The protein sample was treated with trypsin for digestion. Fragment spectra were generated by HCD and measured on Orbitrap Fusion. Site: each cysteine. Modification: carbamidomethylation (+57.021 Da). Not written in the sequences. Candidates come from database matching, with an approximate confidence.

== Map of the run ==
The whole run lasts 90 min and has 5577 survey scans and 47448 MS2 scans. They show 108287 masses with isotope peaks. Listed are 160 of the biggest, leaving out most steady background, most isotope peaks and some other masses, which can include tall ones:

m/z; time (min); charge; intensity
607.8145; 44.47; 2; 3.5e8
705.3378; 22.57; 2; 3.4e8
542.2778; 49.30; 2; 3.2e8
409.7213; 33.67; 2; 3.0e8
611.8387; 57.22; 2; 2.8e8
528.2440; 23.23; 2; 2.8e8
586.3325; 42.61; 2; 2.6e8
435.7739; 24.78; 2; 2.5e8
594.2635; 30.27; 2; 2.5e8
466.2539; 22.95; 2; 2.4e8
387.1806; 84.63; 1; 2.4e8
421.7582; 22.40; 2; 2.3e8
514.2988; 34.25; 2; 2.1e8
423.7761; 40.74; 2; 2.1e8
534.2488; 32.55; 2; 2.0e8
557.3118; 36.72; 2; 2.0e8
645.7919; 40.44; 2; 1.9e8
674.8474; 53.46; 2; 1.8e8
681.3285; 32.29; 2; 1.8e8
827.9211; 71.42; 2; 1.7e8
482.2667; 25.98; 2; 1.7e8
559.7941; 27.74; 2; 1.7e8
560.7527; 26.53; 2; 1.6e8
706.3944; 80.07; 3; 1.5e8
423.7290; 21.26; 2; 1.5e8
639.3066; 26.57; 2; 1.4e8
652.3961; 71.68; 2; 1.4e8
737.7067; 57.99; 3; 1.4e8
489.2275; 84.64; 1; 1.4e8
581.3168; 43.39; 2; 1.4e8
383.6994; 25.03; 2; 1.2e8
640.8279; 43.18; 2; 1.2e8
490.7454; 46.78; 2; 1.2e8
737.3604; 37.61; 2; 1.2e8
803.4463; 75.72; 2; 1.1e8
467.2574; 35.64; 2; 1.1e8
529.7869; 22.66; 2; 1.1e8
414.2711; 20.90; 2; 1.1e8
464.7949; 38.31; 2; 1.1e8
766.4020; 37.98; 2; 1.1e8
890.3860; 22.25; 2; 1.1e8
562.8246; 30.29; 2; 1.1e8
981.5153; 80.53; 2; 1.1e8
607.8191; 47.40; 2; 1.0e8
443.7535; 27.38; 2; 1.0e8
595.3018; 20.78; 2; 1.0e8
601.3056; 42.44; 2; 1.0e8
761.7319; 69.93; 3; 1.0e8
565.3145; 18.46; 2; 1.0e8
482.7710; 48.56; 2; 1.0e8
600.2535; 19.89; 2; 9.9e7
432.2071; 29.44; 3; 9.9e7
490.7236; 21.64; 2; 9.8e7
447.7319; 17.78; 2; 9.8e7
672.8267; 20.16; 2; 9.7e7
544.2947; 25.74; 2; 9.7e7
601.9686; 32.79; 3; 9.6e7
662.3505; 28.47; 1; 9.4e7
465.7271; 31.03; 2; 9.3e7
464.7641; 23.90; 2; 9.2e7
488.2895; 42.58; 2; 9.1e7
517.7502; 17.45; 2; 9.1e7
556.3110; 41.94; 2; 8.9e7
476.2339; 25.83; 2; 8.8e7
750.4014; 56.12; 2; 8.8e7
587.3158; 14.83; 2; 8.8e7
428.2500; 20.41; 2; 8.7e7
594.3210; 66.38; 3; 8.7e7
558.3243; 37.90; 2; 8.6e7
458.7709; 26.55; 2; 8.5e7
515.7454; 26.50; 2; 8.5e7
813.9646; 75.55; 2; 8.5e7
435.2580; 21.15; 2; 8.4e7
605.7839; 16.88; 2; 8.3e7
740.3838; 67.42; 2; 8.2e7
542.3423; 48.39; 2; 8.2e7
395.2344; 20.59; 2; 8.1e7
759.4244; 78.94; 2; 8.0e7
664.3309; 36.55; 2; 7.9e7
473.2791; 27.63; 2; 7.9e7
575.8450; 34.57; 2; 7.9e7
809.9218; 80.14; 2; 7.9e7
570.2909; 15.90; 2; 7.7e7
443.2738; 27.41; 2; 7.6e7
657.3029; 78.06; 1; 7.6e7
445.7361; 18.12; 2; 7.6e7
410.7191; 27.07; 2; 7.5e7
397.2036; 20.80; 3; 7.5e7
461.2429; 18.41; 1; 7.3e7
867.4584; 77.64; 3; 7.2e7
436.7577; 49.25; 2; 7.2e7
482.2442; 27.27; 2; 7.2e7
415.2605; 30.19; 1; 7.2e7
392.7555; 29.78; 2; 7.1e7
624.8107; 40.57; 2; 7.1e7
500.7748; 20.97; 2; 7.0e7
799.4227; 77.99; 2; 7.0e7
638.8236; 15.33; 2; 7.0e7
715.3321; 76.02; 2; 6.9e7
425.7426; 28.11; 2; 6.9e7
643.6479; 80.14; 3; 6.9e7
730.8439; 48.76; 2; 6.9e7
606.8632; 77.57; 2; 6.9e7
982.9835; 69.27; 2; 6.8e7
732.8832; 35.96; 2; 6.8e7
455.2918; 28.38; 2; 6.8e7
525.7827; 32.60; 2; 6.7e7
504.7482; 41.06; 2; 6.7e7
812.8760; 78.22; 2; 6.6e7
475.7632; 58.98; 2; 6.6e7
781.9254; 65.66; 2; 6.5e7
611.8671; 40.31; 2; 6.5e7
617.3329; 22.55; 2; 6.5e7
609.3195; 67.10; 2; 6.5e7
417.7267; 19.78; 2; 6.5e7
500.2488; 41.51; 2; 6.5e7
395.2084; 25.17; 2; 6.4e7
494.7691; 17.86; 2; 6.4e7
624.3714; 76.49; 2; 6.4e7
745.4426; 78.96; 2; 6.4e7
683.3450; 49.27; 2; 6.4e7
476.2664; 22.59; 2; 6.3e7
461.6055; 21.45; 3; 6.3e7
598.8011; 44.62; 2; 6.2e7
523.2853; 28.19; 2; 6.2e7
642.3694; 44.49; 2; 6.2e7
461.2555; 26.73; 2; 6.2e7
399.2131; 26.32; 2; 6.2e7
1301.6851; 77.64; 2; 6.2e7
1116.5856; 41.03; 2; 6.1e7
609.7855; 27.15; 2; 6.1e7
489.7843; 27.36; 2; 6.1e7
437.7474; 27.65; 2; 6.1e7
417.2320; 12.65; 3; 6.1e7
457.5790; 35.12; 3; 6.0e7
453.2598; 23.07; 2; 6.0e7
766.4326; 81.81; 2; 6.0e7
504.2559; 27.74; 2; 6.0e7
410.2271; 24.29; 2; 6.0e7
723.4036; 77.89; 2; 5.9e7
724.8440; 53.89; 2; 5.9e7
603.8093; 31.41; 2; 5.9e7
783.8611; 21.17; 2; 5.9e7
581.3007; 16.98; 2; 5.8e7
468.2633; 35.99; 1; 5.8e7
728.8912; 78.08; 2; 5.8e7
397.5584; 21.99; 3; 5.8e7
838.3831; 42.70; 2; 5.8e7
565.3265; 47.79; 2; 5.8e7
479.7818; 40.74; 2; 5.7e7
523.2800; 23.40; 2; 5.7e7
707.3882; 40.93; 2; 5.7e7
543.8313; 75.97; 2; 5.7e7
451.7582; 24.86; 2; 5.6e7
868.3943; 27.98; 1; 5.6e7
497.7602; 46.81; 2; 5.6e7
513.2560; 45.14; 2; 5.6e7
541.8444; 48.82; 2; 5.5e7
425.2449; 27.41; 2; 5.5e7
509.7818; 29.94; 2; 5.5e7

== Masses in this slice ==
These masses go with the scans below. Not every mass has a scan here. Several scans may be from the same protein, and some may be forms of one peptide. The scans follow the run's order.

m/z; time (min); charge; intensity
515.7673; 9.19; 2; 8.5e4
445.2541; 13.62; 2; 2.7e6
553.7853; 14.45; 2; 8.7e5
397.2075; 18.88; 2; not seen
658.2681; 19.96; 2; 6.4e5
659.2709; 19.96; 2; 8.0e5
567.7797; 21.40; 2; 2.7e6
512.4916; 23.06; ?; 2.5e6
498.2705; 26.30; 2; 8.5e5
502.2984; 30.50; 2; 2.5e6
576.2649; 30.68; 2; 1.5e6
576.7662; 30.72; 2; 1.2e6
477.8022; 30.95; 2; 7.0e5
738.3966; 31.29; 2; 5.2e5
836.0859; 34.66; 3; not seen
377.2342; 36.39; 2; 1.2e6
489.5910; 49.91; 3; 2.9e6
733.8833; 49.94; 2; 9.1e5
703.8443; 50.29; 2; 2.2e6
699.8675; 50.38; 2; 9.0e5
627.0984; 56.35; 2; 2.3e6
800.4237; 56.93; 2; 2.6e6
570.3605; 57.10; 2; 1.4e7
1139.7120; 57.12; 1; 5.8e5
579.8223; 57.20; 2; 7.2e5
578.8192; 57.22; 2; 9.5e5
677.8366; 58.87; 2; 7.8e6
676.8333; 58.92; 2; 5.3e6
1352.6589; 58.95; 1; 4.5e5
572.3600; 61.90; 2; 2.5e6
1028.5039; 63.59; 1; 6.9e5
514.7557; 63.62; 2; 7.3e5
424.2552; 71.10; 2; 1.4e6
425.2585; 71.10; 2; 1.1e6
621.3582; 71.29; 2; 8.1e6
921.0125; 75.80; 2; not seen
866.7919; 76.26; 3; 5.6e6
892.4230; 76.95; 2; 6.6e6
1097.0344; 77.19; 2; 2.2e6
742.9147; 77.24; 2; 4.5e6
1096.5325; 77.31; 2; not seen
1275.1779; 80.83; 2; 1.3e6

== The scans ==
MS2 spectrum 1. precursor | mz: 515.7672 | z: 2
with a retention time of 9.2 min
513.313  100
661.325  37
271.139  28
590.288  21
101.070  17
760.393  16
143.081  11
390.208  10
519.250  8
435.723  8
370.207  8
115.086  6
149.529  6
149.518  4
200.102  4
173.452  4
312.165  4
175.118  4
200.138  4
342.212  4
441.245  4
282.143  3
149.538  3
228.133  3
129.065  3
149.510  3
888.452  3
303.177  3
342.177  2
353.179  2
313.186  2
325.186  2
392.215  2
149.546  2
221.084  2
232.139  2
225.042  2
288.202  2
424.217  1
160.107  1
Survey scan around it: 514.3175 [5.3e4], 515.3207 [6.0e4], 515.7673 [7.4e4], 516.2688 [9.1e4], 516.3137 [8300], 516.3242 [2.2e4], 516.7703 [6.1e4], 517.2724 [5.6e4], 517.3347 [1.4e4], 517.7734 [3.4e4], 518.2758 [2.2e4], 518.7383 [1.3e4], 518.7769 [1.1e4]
Fragment annotation:
- y7+, 661.325
- b3+, 271.139
- y6+, 590.288
- Q immonium, 101.070
- y8+, 760.393
- b2+, 143.081
- y4+, 390.208
- y5+, 519.250
- y9-H2O++, 435.723
- b4+, 370.207
- a2+, 115.086
- int AQ, 200.102
- y1+, 175.118
- int QV-CO, 200.138
- a4+, 342.212
- b5+, 441.245
- int QV, 228.133
- int AG, 129.065
- y9+, 888.452
- y3+, 303.177
- b4-NH3+, 353.179
- y2+, 232.139
- b5-NH3+, 424.217
Rank 1: AAQVAAESAGR, almost certain, 99%

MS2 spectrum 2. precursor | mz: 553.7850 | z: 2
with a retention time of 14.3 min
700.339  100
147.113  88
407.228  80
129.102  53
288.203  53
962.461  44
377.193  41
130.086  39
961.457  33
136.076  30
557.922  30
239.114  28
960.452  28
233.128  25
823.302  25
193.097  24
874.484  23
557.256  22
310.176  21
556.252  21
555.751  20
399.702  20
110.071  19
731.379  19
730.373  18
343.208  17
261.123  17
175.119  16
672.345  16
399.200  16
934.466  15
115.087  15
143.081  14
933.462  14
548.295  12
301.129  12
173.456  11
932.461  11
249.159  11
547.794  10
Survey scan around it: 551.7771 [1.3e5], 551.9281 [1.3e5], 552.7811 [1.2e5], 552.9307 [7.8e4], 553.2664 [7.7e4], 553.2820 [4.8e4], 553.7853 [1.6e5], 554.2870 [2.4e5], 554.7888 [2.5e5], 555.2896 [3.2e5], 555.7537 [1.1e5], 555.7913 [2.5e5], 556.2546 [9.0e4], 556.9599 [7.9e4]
Fragment annotation:
- b6+, 700.339
- y1+, 147.113
- y3+, 407.228
- y1-H2O+, 129.102
- b3+, 377.193
- y1-NH3+, 130.086
- b8+ isotope, 961.457
- Y immonium, 136.076
- b8+, 960.452
- int PY-CO, 233.128
- a2+, 193.097
- y2+, 310.176
- y6+, 730.373
- int PY, 261.123
- a6+, 672.345
- b7++, 399.200
- a8+, 932.461
Rank 1: GYRPPEPYK, almost certain, 99%

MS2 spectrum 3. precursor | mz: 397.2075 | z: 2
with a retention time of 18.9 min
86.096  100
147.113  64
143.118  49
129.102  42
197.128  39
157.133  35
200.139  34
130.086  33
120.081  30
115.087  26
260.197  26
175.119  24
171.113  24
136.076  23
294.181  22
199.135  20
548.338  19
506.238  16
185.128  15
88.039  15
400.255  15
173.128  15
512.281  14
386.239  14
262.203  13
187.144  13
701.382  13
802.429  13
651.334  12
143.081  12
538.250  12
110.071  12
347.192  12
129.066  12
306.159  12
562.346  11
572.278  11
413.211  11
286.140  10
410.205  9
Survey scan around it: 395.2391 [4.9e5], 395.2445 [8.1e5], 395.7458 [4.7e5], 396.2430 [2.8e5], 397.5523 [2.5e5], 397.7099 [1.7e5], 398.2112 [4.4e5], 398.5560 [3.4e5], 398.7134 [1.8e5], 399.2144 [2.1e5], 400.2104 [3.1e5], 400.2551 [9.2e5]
Fragment annotation:
- L/I immonium, 86.096
- y1+, 147.113
- y1-H2O+, 129.102
- y1-NH3+, 130.086
- F immonium, 120.081
- a2+, 115.087
- y2+, 294.181
- D immonium, 88.039
- y5+, 651.334
- b2+, 143.081
- y4+, 538.250
Rank 1: AAIEDFK, highly likely, 95%

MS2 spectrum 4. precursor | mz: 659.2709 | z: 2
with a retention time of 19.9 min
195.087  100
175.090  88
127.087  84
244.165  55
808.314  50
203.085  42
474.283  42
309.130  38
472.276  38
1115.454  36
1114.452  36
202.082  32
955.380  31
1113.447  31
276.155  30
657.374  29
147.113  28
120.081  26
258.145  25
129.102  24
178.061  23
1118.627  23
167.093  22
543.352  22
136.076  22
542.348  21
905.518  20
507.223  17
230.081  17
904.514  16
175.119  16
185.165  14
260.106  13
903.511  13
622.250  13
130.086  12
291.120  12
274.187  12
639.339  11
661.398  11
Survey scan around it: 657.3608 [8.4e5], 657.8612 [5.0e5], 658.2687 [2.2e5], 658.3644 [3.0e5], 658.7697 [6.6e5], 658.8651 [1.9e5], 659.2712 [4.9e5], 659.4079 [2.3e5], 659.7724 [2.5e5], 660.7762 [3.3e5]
Fragment annotation:
- a2+, 175.090
- y7+, 808.314
- b2+, 203.085
- y10+ 2nd isotope, 1115.454
- y10+ isotope, 1114.452
- y8+, 955.380
- y10+, 1113.447
- y2+, 276.155
- y1+, 147.113
- F immonium, 120.081
- y2-H2O+, 258.145
- y1-H2O+, 129.102
- y4+, 507.223
- b3+, 260.106
- y5+, 622.250
- y1-NH3+, 130.086
Rank 1: AMGTFGEDCAEK selected as M+2, almost certain, 99%

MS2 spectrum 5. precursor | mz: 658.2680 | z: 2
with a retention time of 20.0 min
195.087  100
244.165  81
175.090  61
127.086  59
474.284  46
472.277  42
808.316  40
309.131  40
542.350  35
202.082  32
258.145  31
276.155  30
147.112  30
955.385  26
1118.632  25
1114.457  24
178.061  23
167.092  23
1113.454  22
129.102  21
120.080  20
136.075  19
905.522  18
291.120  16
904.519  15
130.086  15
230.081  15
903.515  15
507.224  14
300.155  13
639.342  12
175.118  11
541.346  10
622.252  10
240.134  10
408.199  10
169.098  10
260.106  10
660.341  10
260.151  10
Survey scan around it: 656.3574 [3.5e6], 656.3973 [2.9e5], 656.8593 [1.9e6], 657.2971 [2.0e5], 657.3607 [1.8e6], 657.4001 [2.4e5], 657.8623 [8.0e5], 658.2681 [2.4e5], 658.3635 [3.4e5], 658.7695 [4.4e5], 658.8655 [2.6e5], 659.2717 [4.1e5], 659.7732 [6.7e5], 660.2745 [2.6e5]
Fragment annotation:
- a2+, 175.090
- y7+, 808.316
- y2-H2O+, 258.145
- y2+, 276.155
- y1+, 147.112
- y8+, 955.385
- y10+ isotope, 1114.457
- y10+, 1113.454
- y1-H2O+, 129.102
- F immonium, 120.080
- y1-NH3+, 130.086
- y4+, 507.224
- y5+, 622.252
- b3+, 260.106
Rank 1: AMGTFGEDCAEK, almost certain, 99%

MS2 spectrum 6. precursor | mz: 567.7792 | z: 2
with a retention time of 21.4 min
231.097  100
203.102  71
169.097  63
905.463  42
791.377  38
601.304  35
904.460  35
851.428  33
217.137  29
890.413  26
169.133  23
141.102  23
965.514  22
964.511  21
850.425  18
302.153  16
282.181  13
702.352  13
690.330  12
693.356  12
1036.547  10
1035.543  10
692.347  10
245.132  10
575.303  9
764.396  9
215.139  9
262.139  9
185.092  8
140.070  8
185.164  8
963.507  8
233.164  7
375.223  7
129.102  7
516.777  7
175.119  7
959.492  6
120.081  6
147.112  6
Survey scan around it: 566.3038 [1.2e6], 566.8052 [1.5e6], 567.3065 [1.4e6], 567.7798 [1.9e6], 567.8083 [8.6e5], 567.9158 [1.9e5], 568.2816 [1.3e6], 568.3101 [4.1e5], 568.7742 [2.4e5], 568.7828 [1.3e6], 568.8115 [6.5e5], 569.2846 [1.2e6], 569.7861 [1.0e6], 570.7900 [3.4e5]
Fragment annotation:
- b2+, 231.097
- a2+, 203.102
- y7+, 791.377
- y8+, 904.460
- y6+, 690.330
- y5+, 575.303
- y2+, 262.139
- y3+, 375.223
- y1-H2O+, 129.102
- y1+, 147.112
Rank 1: TEITDAEIDK, almost certain, 99%

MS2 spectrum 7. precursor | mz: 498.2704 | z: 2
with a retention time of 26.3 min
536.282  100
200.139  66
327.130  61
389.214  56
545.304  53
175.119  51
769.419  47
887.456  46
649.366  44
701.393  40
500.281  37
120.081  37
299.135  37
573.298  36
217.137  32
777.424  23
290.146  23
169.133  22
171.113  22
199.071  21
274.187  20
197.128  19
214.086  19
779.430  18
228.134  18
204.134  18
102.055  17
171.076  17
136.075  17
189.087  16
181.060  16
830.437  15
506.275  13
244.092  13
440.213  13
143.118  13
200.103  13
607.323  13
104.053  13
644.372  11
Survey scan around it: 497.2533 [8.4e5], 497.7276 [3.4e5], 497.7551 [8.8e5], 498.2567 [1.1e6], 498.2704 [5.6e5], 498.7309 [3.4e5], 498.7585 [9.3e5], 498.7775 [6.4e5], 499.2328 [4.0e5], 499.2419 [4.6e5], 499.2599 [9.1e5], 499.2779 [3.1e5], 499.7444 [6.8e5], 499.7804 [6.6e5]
Fragment annotation:
- y4+, 536.282
- b4+, 389.214
- y1+, 175.119
- F immonium, 120.081
- b2+, 171.113
- a2+, 143.118
- y5+, 607.323
- M immonium, 104.053
Rank 1: VAAFAM[Oxidation]TLR, almost certain, 98%

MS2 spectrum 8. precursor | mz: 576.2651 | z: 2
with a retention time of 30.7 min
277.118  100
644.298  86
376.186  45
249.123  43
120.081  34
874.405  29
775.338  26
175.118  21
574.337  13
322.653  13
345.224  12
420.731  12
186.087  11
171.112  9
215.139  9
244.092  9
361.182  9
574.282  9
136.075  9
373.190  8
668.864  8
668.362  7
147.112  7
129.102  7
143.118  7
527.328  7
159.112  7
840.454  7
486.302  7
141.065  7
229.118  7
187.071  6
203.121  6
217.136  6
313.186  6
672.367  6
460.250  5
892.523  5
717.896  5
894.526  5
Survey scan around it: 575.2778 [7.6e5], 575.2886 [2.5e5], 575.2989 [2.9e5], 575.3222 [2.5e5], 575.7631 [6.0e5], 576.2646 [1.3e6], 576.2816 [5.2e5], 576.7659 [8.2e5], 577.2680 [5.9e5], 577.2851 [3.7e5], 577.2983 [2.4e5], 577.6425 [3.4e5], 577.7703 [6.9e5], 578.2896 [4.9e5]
Fragment annotation:
- b2+, 277.118
- y6+, 644.298
- b3+, 376.186
- a2+, 249.123
- F immonium, 120.081
- y8+, 874.405
- y7+, 775.338
- y1+, 175.118
- y6++, 322.653
- y3+, 361.182
- int EV, 229.118
- int AD, 187.071
Rank 1: FEVMPADADR selected as M+1, almost certain, 99%

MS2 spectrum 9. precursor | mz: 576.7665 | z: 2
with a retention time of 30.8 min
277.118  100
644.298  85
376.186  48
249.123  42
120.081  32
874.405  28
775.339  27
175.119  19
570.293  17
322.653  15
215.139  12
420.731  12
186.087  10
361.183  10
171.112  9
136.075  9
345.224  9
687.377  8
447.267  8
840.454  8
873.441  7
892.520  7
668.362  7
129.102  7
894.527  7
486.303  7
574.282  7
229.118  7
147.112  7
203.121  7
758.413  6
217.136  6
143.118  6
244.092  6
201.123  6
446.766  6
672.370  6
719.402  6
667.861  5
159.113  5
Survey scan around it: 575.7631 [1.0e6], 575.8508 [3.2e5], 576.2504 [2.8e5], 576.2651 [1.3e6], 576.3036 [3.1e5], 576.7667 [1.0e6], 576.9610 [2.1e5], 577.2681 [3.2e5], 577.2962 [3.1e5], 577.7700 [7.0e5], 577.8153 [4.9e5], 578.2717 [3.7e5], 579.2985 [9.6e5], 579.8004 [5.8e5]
Fragment annotation:
- b2+, 277.118
- y6+, 644.298
- b3+, 376.186
- a2+, 249.123
- F immonium, 120.081
- y8+, 874.405
- y7+, 775.339
- y1+, 175.119
- y6++, 322.653
- y3+, 361.183
- int EV, 229.118
- int EV-CO, 201.123
Rank 1: FEVMPADADR selected as M+2, almost certain, 99%

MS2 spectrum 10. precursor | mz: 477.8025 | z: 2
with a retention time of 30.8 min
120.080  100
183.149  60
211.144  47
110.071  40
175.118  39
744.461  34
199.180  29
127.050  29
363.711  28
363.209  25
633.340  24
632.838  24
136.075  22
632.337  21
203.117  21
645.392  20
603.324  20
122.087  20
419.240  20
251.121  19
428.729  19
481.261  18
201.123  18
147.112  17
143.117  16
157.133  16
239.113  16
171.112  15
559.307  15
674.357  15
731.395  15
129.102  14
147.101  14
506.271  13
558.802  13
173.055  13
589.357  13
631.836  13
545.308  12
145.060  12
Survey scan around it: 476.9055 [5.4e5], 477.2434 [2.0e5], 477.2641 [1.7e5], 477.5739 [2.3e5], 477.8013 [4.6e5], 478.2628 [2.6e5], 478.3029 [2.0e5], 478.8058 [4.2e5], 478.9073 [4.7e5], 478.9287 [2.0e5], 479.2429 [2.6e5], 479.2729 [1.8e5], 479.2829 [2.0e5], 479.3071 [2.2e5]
Fragment annotation:
- a2+, 183.149
- b2+, 211.144
- y7+, 744.461
- y6+, 645.392
- y2-NH3+, 201.123
- y1+, 147.112
- y1-H2O+, 129.102
Rank 1: PIVDAIKAK, about even, 50% or none of these, about even, 50%

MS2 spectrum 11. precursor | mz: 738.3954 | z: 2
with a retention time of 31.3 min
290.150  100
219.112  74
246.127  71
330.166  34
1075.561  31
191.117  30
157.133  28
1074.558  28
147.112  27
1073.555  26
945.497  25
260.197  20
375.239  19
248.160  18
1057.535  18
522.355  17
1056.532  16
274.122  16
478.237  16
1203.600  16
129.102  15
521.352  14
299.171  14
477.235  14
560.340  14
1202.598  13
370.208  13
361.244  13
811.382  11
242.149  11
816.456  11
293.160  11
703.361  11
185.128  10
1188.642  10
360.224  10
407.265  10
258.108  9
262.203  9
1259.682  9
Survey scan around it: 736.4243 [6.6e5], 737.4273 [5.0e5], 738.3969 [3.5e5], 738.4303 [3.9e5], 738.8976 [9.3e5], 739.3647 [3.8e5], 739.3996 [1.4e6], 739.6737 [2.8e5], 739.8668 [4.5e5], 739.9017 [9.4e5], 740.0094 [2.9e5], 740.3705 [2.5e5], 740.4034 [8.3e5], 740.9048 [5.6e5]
Fragment annotation:
- b3+, 290.150
- b2+, 219.112
- y9+ 2nd isotope, 1075.561
- a2+, 191.117
- int AI-CO, 157.133
- y9+ isotope, 1074.558
- y1+, 147.112
- y9+, 1073.555
- y8+, 945.497
- y2+, 248.160
- y9-NH3+ isotope, 1057.535
- y9-NH3+, 1056.532
- y1-H2O+, 129.102
- y5+, 560.340
- y3+, 361.244
- int IQ, 242.149
- y7+, 816.456
- int AI, 185.128
- int QE, 258.108
Rank 1: FAAIQEQQAQLTK, almost certain, 99%

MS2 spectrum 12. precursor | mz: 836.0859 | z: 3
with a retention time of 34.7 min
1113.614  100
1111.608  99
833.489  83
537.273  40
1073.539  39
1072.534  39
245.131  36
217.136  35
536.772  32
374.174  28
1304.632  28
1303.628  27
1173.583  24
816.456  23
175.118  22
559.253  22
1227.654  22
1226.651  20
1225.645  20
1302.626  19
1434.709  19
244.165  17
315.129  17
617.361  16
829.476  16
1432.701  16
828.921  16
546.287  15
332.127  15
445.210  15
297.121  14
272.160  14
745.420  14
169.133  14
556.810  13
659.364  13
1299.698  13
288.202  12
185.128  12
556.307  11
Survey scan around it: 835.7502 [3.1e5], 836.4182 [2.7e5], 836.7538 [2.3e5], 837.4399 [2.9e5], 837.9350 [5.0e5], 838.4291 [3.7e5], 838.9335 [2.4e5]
Fragment annotation:
- y12++ isotope, 537.273
- y12+ isotope, 1073.539
- y12+, 1072.534
- y12++, 536.772
- y1+, 175.118
- y2+, 288.202
Rank 1: VETHNHPTAISPFPGASTGAGGEIR selected as M+3, about even, 60% or none of these, about even, 40%

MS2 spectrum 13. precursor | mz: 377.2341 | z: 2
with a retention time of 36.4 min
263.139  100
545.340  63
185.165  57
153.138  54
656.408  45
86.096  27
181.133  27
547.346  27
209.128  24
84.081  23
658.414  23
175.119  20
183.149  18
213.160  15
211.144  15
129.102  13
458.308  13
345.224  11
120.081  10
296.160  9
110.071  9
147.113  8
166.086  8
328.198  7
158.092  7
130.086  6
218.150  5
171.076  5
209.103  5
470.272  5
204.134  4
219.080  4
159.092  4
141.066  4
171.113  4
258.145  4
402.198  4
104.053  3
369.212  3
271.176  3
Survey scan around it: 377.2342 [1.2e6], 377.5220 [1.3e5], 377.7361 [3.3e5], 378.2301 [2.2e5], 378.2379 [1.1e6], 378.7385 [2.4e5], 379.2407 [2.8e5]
Fragment annotation:
- y6+, 656.408
- L/I immonium, 86.096
- y1+, 175.119
- y1-NH3+, 158.092
- a2+, 171.113
- b4+, 369.212
- y2-NH3+, 271.176
Rank 1: PTLGPLR, about even, 40% or TPGIPLR, less likely, 10% or none of these, about even, 50%
The fragments do not clearly separate these candidates.

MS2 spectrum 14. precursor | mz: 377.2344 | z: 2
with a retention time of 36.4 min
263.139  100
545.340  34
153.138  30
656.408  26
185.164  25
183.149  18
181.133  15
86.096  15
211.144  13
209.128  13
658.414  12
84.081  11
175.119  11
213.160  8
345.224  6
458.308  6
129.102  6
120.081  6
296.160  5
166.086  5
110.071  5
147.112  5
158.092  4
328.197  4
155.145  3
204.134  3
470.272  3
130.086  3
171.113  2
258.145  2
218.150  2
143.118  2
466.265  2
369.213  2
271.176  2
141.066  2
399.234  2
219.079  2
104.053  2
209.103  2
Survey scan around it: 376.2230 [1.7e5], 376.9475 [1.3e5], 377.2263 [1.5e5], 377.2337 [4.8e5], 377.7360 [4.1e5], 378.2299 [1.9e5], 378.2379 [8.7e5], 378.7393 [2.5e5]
Fragment annotation:
- y6+, 656.408
- L/I immonium, 86.096
- y1+, 175.119
- y1-NH3+, 158.092
- a2+, 171.113
- b5+, 466.265
- b4+, 369.213
- y2-NH3+, 271.176
Rank 1: PTLGPLR, about even, 55% or PAAKPAAK, less likely, 10% or TPGIPLR, less likely, 5% or none of these, less likely, 30%
The fragments do not clearly separate these candidates.

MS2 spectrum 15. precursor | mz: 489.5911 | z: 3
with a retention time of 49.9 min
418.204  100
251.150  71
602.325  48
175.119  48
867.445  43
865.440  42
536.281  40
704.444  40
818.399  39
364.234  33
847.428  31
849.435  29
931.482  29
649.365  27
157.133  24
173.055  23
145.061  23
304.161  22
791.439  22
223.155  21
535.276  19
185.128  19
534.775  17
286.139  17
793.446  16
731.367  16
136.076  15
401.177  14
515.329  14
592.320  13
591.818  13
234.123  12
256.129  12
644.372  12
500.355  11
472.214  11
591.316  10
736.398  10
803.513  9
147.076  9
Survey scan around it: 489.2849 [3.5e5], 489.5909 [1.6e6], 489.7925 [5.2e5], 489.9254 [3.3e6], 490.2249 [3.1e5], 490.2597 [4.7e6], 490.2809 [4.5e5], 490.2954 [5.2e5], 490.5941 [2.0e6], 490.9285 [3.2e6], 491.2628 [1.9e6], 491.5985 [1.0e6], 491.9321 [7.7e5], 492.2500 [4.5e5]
Fragment annotation:
- y3+, 418.204
- int LH, 251.150
- y5+, 602.325
- y1+, 175.119
- b8+, 865.440
- b5+, 536.281
- y7+, 818.399
- int LLH, 364.234
- b8-H2O+, 847.428
- y8+, 931.482
- b6+, 649.365
- int IA-CO, 157.133
- b2+, 173.055
- a2+, 145.061
- y2+, 304.161
- int LH-CO, 223.155
- y9++ isotope, 535.276
- int IA, 185.128
- y9++, 534.775
- b3+, 286.139
- y6+, 731.367
- y3-NH3+, 401.177
- y10++ 2nd isotope, 592.320
- y10++ isotope, 591.818
- y4-NH3+, 472.214
- y10++, 591.316
- b7+, 736.398
Rank 1: DGLLHISEIANER, almost certain, 99%

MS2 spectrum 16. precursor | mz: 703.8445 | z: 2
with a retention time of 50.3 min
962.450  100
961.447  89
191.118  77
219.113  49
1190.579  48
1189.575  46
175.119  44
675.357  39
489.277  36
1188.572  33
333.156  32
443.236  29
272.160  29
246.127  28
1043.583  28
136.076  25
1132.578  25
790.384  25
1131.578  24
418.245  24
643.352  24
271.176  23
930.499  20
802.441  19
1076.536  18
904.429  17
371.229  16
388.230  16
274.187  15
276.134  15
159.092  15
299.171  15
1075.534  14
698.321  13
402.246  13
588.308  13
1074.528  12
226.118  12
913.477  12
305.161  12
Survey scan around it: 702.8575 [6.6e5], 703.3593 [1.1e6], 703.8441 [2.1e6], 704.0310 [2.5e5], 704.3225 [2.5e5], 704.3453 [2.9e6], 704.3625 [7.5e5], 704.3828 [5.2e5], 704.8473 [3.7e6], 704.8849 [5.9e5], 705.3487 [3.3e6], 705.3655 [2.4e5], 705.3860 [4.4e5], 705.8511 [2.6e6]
Fragment annotation:
- y8+ isotope, 962.450
- y8+, 961.447
- a2+, 191.118
- b2+, 219.113
- y11+ 2nd isotope, 1190.579
- y11+ isotope, 1189.575
- y1+, 175.119
- y5+, 675.357
- y4+, 489.277
- y11+, 1188.572
- b4+, 333.156
- y6+, 790.384
- y9+ 2nd isotope, 1076.536
- y7+, 904.429
- y3+, 388.230
- y2+, 274.187
- b3+, 276.134
- W immonium, 159.092
- int AGGL, 299.171
- y9+ isotope, 1075.534
- y9+, 1074.528
- a4+, 305.161
Rank 1: FAGGLGNDWTNVR, almost certain, 99%

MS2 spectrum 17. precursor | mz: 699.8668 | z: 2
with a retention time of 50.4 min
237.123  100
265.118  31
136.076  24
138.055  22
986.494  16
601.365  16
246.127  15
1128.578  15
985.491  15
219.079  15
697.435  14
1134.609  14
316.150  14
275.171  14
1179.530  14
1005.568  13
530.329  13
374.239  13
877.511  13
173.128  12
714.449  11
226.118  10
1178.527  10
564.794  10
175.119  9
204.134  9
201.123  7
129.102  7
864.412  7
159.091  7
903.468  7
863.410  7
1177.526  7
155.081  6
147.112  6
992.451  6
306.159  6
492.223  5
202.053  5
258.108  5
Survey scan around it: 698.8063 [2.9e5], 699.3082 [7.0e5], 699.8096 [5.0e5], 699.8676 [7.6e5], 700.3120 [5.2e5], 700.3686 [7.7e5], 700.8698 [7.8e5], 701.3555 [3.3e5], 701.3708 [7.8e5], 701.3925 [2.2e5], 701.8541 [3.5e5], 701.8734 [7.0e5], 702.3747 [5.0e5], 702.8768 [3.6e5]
Fragment annotation:
- a2+, 237.123
- b2+, 265.118
- Y immonium, 136.076
- y7+, 601.365
- y12+, 1134.609
- y3+, 275.171
- y11+, 1005.568
- y6+, 530.329
- y4+, 374.239
- y9+, 877.511
- y8+, 714.449
- y2+, 204.134
- y1-H2O+, 129.102
- y1+, 147.112
- int EGA, 258.108
Rank 1: TYEGAYLAGVVAGK, almost certain, 99%

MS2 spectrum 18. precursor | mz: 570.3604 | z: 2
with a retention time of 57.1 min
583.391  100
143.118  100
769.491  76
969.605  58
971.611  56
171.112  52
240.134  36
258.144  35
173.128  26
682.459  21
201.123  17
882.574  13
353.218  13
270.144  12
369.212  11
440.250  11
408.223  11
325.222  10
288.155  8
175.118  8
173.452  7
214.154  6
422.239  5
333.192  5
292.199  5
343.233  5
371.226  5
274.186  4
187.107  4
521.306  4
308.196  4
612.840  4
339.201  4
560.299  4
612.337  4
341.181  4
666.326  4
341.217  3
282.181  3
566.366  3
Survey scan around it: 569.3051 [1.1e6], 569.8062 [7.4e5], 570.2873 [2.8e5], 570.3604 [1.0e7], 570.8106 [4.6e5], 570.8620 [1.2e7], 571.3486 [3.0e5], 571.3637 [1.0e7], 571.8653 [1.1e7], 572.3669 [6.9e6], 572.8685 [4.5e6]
Fragment annotation:
- y5+, 583.391
- a2+, 143.118
- y7+, 769.491
- y9+, 969.605
- b2+, 171.112
- b3-H2O+, 240.134
- b3+, 258.144
- int SL-CO, 173.128
- y6+, 682.459
- int SL, 201.123
- y8+, 882.574
- b4-H2O+, 353.218
- int SLS-H2O, 270.144
- b5-H2O+, 440.250
- int SLS, 288.155
- y1+, 175.118
- y5++, 292.199
- a4+, 343.233
- b4+, 371.226
- y2+, 274.186
- int VS, 187.107
- y5-NH3+, 566.366
Rank 1: AVSLSVPLVVR, almost certain, 99%

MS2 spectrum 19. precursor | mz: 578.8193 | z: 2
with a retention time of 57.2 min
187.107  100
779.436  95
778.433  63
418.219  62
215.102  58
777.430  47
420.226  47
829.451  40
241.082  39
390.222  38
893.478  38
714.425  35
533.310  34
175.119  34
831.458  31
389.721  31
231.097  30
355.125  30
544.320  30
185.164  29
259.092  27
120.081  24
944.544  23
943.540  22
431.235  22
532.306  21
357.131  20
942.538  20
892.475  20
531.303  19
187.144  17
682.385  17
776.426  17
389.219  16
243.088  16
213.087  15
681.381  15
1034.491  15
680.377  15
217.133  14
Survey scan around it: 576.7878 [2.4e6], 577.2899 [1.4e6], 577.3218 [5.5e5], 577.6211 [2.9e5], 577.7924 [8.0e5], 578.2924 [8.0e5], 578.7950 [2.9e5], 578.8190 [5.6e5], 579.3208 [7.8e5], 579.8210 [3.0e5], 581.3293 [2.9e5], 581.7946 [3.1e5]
Fragment annotation:
- a2+, 187.107
- b2+, 215.102
- y7+, 829.451
- y6+, 714.425
- y1+, 175.119
- y4+, 544.320
- y8+ 2nd isotope, 944.544
- y8+ isotope, 943.540
- y3+, 431.235
- y8+, 942.538
Rank 1: DVLDGIIQQR, almost certain, 99%

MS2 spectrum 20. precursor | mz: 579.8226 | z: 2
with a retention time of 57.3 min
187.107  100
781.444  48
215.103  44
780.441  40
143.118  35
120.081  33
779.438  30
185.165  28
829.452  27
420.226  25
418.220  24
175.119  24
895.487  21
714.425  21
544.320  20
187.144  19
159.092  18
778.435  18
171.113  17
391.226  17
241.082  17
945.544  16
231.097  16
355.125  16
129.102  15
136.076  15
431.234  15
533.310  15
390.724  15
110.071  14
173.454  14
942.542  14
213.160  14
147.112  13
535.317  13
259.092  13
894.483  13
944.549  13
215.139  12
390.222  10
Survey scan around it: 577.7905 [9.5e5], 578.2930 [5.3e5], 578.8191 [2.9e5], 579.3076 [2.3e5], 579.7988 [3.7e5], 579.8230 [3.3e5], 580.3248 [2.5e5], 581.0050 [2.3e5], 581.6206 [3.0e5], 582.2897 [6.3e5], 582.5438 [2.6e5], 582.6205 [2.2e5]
Fragment annotation:
- a2+, 187.107
- b2+, 215.103
- y7+, 829.452
- y1+, 175.119
- y6+, 714.425
- y4+, 544.320
- y3+, 431.234
- y8+, 942.542
Rank 1: DVLDGIIQQR selected as M+2, almost certain, 99%

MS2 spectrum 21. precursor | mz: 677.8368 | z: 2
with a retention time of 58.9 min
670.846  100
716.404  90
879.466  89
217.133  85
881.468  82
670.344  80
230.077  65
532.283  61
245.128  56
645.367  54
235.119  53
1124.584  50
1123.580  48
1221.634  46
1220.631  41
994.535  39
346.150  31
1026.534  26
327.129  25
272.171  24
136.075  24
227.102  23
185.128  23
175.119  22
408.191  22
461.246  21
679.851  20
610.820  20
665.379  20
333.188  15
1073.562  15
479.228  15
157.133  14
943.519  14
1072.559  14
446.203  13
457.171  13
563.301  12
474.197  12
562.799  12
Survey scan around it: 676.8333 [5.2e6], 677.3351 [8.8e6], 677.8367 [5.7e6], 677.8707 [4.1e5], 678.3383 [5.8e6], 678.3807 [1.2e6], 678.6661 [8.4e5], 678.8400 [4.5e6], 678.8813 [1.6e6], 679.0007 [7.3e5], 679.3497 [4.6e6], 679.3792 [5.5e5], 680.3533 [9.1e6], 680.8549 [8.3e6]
Fragment annotation:
- y7+, 716.404
- y8+, 879.466
- b2+, 230.077
- y5+, 532.283
- y6+, 645.367
- y10+ isotope, 1124.584
- y10+, 1123.580
- y9+, 1026.534
- b3+, 327.129
- Y immonium, 136.075
- y1+, 175.119
- int PFY, 408.191
- y4+, 461.246
- y3+, 333.188
- int PFYA, 479.228
- a4+, 446.203
- b4-NH3+, 457.171
- b4+, 474.197
Rank 1: DNPFYALAQTGR selected as M+2, almost certain, 99%

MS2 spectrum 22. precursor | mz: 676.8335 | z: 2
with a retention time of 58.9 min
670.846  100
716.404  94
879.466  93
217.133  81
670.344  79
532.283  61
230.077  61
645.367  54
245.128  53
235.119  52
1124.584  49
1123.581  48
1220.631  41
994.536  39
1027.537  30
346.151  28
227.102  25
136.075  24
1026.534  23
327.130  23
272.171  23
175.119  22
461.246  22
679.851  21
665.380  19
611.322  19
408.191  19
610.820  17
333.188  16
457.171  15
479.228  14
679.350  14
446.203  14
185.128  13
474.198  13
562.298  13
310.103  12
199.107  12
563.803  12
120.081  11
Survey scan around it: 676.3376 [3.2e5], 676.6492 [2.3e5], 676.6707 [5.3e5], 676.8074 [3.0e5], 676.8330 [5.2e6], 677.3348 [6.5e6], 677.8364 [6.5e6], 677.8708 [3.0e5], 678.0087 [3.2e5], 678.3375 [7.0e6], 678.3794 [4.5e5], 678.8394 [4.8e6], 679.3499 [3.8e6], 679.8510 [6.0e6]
Fragment annotation:
- y7+, 716.404
- y8+, 879.466
- int PF-CO, 217.133
- y5+, 532.283
- b2+, 230.077
- y6+, 645.367
- int PF, 245.128
- y10+ isotope, 1124.584
- y10+, 1123.581
- Y immonium, 136.075
- y9+, 1026.534
- b3+, 327.130
- y1+, 175.119
- y4+, 461.246
- int PFY, 408.191
- y3+, 333.188
- b4-NH3+, 457.171
- int PFYA, 479.228
- a4+, 446.203
- int AL, 185.128
- b4+, 474.198
- y10++, 562.298
- b3-NH3+, 310.103
- F immonium, 120.081
Rank 1: DNPFYALAQTGR, almost certain, 99%

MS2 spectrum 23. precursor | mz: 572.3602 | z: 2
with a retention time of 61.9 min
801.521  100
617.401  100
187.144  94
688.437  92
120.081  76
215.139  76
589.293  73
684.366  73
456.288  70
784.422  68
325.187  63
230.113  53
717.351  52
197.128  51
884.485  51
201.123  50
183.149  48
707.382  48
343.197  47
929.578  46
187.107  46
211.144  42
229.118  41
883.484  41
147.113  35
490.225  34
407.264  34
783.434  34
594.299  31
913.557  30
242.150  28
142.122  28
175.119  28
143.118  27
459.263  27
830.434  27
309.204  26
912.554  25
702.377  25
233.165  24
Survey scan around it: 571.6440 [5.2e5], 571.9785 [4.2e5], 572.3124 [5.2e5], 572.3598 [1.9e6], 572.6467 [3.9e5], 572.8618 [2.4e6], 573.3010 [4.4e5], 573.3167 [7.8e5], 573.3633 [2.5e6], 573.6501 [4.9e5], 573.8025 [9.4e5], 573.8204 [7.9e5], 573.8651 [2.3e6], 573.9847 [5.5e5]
Fragment annotation:
- y7+, 801.521
- y5+, 617.401
- a2+, 187.144
- y6+, 688.437
- F immonium, 120.081
- b2+, 215.139
- b3-H2O+, 325.187
- int TQ, 230.113
- b2-H2O+, 197.128
- int PI-CO, 183.149
- b3+, 343.197
- y8+, 929.578
- int PI, 211.144
- y1+, 147.113
- y3+, 407.264
- int QL, 242.150
- y5++, 309.204
- y8-NH3+, 912.554
Rank 1: LTQLAPIFLK, almost certain, 99%

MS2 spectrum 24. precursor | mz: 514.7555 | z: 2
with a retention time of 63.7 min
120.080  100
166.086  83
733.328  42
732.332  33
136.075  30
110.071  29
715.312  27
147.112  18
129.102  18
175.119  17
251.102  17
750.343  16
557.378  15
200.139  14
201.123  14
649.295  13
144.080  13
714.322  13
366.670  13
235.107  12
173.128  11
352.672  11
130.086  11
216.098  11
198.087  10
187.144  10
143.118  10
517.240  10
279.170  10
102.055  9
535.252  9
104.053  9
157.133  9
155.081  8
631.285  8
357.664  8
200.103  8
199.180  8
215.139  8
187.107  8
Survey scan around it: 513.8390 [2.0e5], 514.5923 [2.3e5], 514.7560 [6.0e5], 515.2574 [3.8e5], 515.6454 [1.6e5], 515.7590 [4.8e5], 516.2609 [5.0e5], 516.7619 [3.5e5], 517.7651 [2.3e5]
Fragment annotation:
- F immonium, 120.080
- y1+, 166.086
- b7-H2O+, 732.332
- b7+, 750.343
- b6+, 649.295
- int SF, 235.107
- int TN, 216.098
- int TN-H2O, 198.087
- int TI-CO, 187.144
- b5-H2O+, 517.240
- y2+, 279.170
- b5+, 535.252
- b6-H2O+, 631.285
- b2+, 200.103
- int TI, 215.139
Rank 1: QASFTNTIF, almost certain, 99%

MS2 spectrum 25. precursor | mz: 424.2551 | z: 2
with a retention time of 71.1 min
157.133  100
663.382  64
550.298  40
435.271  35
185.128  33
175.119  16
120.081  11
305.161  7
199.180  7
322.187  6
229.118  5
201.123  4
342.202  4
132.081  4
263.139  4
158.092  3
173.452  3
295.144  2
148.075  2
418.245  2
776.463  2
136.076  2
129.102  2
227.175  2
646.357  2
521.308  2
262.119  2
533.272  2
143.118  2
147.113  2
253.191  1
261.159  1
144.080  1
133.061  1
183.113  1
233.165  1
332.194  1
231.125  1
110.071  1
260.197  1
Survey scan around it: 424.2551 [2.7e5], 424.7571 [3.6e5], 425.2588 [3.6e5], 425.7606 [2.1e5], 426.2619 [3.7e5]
Fragment annotation:
- a2+, 157.133
- y5+, 663.382
- y4+, 550.298
- y3+, 435.271
- b2+, 185.128
- y1+, 175.119
- F immonium, 120.081
- y2-NH3+, 305.161
- int LL-CO, 199.180
- y2+, 322.187
- int LD, 229.118
- int LD-CO, 201.123
- int LLD, 342.202
- y1-NH3+, 158.092
- y3-NH3+, 418.245
- y6+, 776.463
- int LL, 227.175
- y5-NH3+, 646.357
- y4-NH3+, 533.272
- int LF, 261.159
- int LF-CO, 233.165
- y5++, 332.194
Rank 1: ALLDLFR, almost certain, 99%

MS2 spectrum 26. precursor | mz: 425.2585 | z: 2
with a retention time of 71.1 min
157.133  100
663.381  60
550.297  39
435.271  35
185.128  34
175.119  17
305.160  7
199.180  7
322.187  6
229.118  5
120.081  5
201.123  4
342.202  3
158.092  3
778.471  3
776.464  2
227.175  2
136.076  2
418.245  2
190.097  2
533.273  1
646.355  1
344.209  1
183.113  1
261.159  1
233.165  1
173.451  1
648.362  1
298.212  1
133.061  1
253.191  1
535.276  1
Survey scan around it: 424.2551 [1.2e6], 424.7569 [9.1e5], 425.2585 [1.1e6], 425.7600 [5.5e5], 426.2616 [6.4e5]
Fragment annotation:
- a2+, 157.133
- y5+, 663.381
- y4+, 550.297
- y3+, 435.271
- b2+, 185.128
- y1+, 175.119
- y2-NH3+, 305.160
- int LL-CO, 199.180
- y2+, 322.187
- int LD, 229.118
- F immonium, 120.081
- int LD-CO, 201.123
- int LLD, 342.202
- y1-NH3+, 158.092
- y6+, 776.464
- int LL, 227.175
- y3-NH3+, 418.245
- y4-NH3+, 533.273
- y5-NH3+, 646.355
- int LF, 261.159
- int LF-CO, 233.165
- b3+, 298.212
Rank 1: ALLDLFR selected as M+2, almost certain, 99%

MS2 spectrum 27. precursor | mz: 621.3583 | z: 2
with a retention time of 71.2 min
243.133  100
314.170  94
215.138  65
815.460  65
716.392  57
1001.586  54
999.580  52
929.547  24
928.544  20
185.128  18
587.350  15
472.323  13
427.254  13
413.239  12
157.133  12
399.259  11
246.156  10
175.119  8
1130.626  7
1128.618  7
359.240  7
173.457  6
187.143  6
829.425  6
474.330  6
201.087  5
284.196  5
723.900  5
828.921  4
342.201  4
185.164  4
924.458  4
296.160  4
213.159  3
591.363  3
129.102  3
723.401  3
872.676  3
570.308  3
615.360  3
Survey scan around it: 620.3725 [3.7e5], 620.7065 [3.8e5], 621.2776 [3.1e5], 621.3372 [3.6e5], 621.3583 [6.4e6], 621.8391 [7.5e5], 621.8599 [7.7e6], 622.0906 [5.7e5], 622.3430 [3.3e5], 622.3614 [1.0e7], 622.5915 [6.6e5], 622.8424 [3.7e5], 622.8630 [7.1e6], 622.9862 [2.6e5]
Fragment annotation:
- b2+, 243.133
- b3+, 314.170
- a2+, 215.138
- y7+, 815.460
- y6+, 716.392
- y9+, 999.580
- y8+, 928.544
- int AL, 185.128
- y5+, 587.350
- y4+, 472.323
- b4+, 427.254
- int EALV, 413.239
- int AL-CO, 157.133
- a4+, 399.259
- y2+, 246.156
- y1+, 175.119
- y10+, 1128.618
- y3+, 359.240
- int EA, 201.087
- int ALV, 284.196
- int LVE, 342.201
- int LV-CO, 185.164
- b3-H2O+, 296.160
- int LV, 213.159
Rank 1: LEALVEDLIAR, almost certain, 99%

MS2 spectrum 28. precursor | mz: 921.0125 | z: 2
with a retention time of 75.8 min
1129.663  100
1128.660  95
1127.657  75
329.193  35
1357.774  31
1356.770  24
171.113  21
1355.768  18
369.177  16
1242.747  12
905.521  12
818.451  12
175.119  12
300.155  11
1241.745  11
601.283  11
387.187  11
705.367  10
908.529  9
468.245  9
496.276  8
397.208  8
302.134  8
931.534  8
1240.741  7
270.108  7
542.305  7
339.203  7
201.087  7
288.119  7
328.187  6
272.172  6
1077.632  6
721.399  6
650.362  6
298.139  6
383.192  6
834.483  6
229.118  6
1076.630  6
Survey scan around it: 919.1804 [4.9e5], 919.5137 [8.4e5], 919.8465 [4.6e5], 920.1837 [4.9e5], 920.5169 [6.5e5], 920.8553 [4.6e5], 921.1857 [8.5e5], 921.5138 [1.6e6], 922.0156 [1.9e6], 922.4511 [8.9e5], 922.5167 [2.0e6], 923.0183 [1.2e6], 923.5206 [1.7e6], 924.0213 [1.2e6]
Fragment annotation:
- y10+ 2nd isotope, 1129.663
- y10+ isotope, 1128.660
- y10+, 1127.657
- y3+, 329.193
- y12+ 2nd isotope, 1357.774
- y12+ isotope, 1356.770
- b2+, 171.113
- y12+, 1355.768
- b4-H2O+, 369.177
- y11+ 2nd isotope, 1242.747
- y7+, 818.451
- y1+, 175.119
- b3+, 300.155
- y11+ isotope, 1241.745
- b6+, 601.283
- b4+, 387.187
- y6+, 705.367
- b5-H2O+, 468.245
- int SVD, 302.134
- y8+, 931.534
- y11+, 1240.741
- int AES-H2O, 270.108
- y5+, 542.305
- int AES, 288.119
- int VDL, 328.187
Rank 1: VAESVDLPVILYNVPGR, almost certain, 99%

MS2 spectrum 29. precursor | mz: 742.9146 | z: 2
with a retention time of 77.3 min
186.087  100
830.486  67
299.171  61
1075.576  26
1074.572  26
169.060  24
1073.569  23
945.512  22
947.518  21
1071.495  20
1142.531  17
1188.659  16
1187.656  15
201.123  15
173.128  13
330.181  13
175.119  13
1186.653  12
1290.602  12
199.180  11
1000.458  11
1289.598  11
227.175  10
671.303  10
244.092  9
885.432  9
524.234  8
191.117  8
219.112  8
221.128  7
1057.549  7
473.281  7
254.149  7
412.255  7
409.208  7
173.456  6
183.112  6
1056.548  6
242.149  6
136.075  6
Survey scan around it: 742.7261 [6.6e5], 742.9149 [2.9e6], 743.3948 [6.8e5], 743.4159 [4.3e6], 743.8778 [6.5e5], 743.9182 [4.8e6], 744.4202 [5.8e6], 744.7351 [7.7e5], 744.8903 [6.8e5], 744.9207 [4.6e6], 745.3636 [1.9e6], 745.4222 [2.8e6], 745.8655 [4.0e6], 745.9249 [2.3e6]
Fragment annotation:
- b2+, 186.087
- y7+, 830.486
- b3+, 299.171
- y9+ 2nd isotope, 1075.576
- y9+ isotope, 1074.572
- b2-NH3+, 169.060
- y9+, 1073.569
- y8+, 945.512
- y10+ 2nd isotope, 1188.659
- y10+ isotope, 1187.656
- y1+, 175.119
- y10+, 1186.653
- int LL-CO, 199.180
- int LL, 227.175
- int QD, 244.092
- y9-NH3+ isotope, 1057.549
- y4+, 473.281
- b4+, 412.255
- y9-NH3+, 1056.548
- int QL, 242.149
Rank 1: GQLLQDPFLNALR, almost certain, 99%

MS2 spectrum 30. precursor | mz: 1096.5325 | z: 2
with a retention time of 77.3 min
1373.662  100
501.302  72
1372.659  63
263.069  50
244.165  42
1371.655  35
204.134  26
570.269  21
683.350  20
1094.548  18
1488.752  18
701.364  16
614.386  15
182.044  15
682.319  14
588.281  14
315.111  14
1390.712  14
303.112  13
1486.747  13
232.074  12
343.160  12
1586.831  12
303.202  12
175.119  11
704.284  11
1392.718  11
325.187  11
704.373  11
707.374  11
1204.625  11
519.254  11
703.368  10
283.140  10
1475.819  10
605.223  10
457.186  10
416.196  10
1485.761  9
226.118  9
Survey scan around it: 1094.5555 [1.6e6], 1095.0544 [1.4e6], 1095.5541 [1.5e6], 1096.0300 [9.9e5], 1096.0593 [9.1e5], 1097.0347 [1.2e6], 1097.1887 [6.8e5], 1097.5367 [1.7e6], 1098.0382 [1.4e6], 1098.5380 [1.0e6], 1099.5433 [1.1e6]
Fragment annotation:
- y12-NH3+, 1373.662
- y5+, 501.302
- b2+, 263.069
- y2+, 204.134
- y6+, 614.386
- int IND, 343.160
- y14+, 1586.831
- y3+, 303.202
- y11+, 1204.625
- b5+, 605.223
Rank 1: DM[Oxidation]INDPVWNN[Deamidated]DVFLPTVGK selected as M+1, about even, 45% or DM[Oxidation]INDPVWN[Deamidated]NDVFLPTVGK selected as M+1, less likely, 30% or DM[Oxidation]INDPVWNNDVFLPTVGK selected as M+2, less likely, 10%
A deamidated peptide is hard to tell from a heavier isotope of the unmodified one.

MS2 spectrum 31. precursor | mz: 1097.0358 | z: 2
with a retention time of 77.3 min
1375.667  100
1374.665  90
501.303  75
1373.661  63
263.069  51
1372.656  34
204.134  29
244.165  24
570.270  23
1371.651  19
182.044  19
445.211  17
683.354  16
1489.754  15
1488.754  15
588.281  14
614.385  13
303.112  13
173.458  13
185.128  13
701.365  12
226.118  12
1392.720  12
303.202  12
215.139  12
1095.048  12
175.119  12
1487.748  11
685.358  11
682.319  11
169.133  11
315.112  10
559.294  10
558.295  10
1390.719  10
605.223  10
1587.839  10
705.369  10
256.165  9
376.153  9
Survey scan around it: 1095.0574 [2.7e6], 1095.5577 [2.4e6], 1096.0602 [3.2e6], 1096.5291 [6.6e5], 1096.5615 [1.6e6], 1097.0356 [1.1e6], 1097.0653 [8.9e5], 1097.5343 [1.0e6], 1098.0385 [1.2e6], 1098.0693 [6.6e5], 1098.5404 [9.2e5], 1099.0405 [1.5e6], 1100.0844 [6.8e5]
Fragment annotation:
- y5+, 501.303
- b2+, 263.069
- y2+, 204.134
- y6+, 614.385
- y3+, 303.202
- b5+, 605.223
- b3+, 376.153
Rank 1: DM[Oxidation]INDPVWNNDVFLPTVGK selected as M+3, highly likely, 85% or none of these, less likely, 15%

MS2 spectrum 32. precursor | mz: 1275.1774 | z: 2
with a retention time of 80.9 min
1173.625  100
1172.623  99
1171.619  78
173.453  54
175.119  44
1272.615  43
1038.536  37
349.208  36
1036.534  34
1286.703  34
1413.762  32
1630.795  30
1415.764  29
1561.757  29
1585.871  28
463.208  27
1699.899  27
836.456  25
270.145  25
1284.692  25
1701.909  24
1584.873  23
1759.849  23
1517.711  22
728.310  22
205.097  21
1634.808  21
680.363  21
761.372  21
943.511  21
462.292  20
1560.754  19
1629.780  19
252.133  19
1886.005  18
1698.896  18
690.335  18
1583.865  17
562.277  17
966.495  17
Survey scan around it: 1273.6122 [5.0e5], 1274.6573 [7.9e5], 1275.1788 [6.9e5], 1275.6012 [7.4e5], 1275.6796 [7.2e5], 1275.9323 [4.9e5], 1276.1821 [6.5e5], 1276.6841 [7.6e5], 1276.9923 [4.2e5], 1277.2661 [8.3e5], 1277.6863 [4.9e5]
Fragment annotation:
- y10+ 2nd isotope, 1173.625
- y10+ isotope, 1172.623
- y10+, 1171.619
- y1+, 175.119
- y18++, 1038.536
- y12+, 1413.762
- y14+ 2nd isotope, 1585.871
- y15+ isotope, 1699.899
- int PAT, 270.145
- y11+, 1284.692
- y14+ isotope, 1584.873
- b2+, 205.097
- y8-NH3+, 943.511
- int PAT-H2O, 252.133
- y15+, 1698.896
- y14+, 1583.865
Rank 1: GFVPATYLDGLQ[Deamidated]LPNTINLASWR selected as M+2, less likely, 35% or GFVPATYLDGLQLPNTINLASWR selected as M+3, less likely, 15% or none of these, about even, 50%
A deamidated peptide is hard to tell from a heavier isotope of the unmodified one.

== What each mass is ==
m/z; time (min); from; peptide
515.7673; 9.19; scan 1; AAQVAAESAGR
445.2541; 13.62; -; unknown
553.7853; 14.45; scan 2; GYRPPEPYK
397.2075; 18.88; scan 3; AAIEDFK
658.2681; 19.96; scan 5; AMGTFGEDCAEK
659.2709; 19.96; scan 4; AMGTFGEDCAEK selected as M+2
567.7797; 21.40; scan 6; TEITDAEIDK
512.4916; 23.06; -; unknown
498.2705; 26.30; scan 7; VAAFAM[Oxidation]TLR
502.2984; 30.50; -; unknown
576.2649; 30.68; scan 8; FEVMPADADR selected as M+1
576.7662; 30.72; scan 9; FEVMPADADR selected as M+2
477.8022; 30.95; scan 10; PIVDAIKAK (uncertain)
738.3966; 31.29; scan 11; FAAIQEQQAQLTK
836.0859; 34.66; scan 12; VETHNHPTAISPFPGASTGAGGEIR selected as M+3 (uncertain)
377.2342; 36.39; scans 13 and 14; PTLGPLR (uncertain)
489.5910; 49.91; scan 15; DGLLHISEIANER
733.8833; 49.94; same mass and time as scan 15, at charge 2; DGLLHISEIANER
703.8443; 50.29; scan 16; FAGGLGNDWTNVR
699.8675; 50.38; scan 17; TYEGAYLAGVVAGK
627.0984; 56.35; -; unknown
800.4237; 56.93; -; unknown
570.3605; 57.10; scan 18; AVSLSVPLVVR
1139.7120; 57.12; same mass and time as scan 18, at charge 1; AVSLSVPLVVR
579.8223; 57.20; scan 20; DVLDGIIQQR selected as M+2
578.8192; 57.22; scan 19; DVLDGIIQQR
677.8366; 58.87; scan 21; DNPFYALAQTGR selected as M+2
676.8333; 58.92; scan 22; DNPFYALAQTGR
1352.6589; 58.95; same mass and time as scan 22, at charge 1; DNPFYALAQTGR
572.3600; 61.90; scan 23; LTQLAPIFLK
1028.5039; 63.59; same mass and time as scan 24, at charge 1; QASFTNTIF
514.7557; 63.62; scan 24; QASFTNTIF
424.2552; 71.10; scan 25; ALLDLFR
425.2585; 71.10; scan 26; ALLDLFR selected as M+2
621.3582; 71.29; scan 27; LEALVEDLIAR
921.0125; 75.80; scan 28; VAESVDLPVILYNVPGR
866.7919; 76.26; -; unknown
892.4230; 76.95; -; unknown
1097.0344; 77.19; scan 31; DM[Oxidation]INDPVWNNDVFLPTVGK selected as M+3
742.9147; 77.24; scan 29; GQLLQDPFLNALR
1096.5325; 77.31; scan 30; DM[Oxidation]INDPVWNN[Deamidated]DVFLPTVGK selected as M+1 (uncertain)
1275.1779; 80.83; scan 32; GFVPATYLDGLQ[Deamidated]LPNTINLASWR selected as M+2 (only a guess)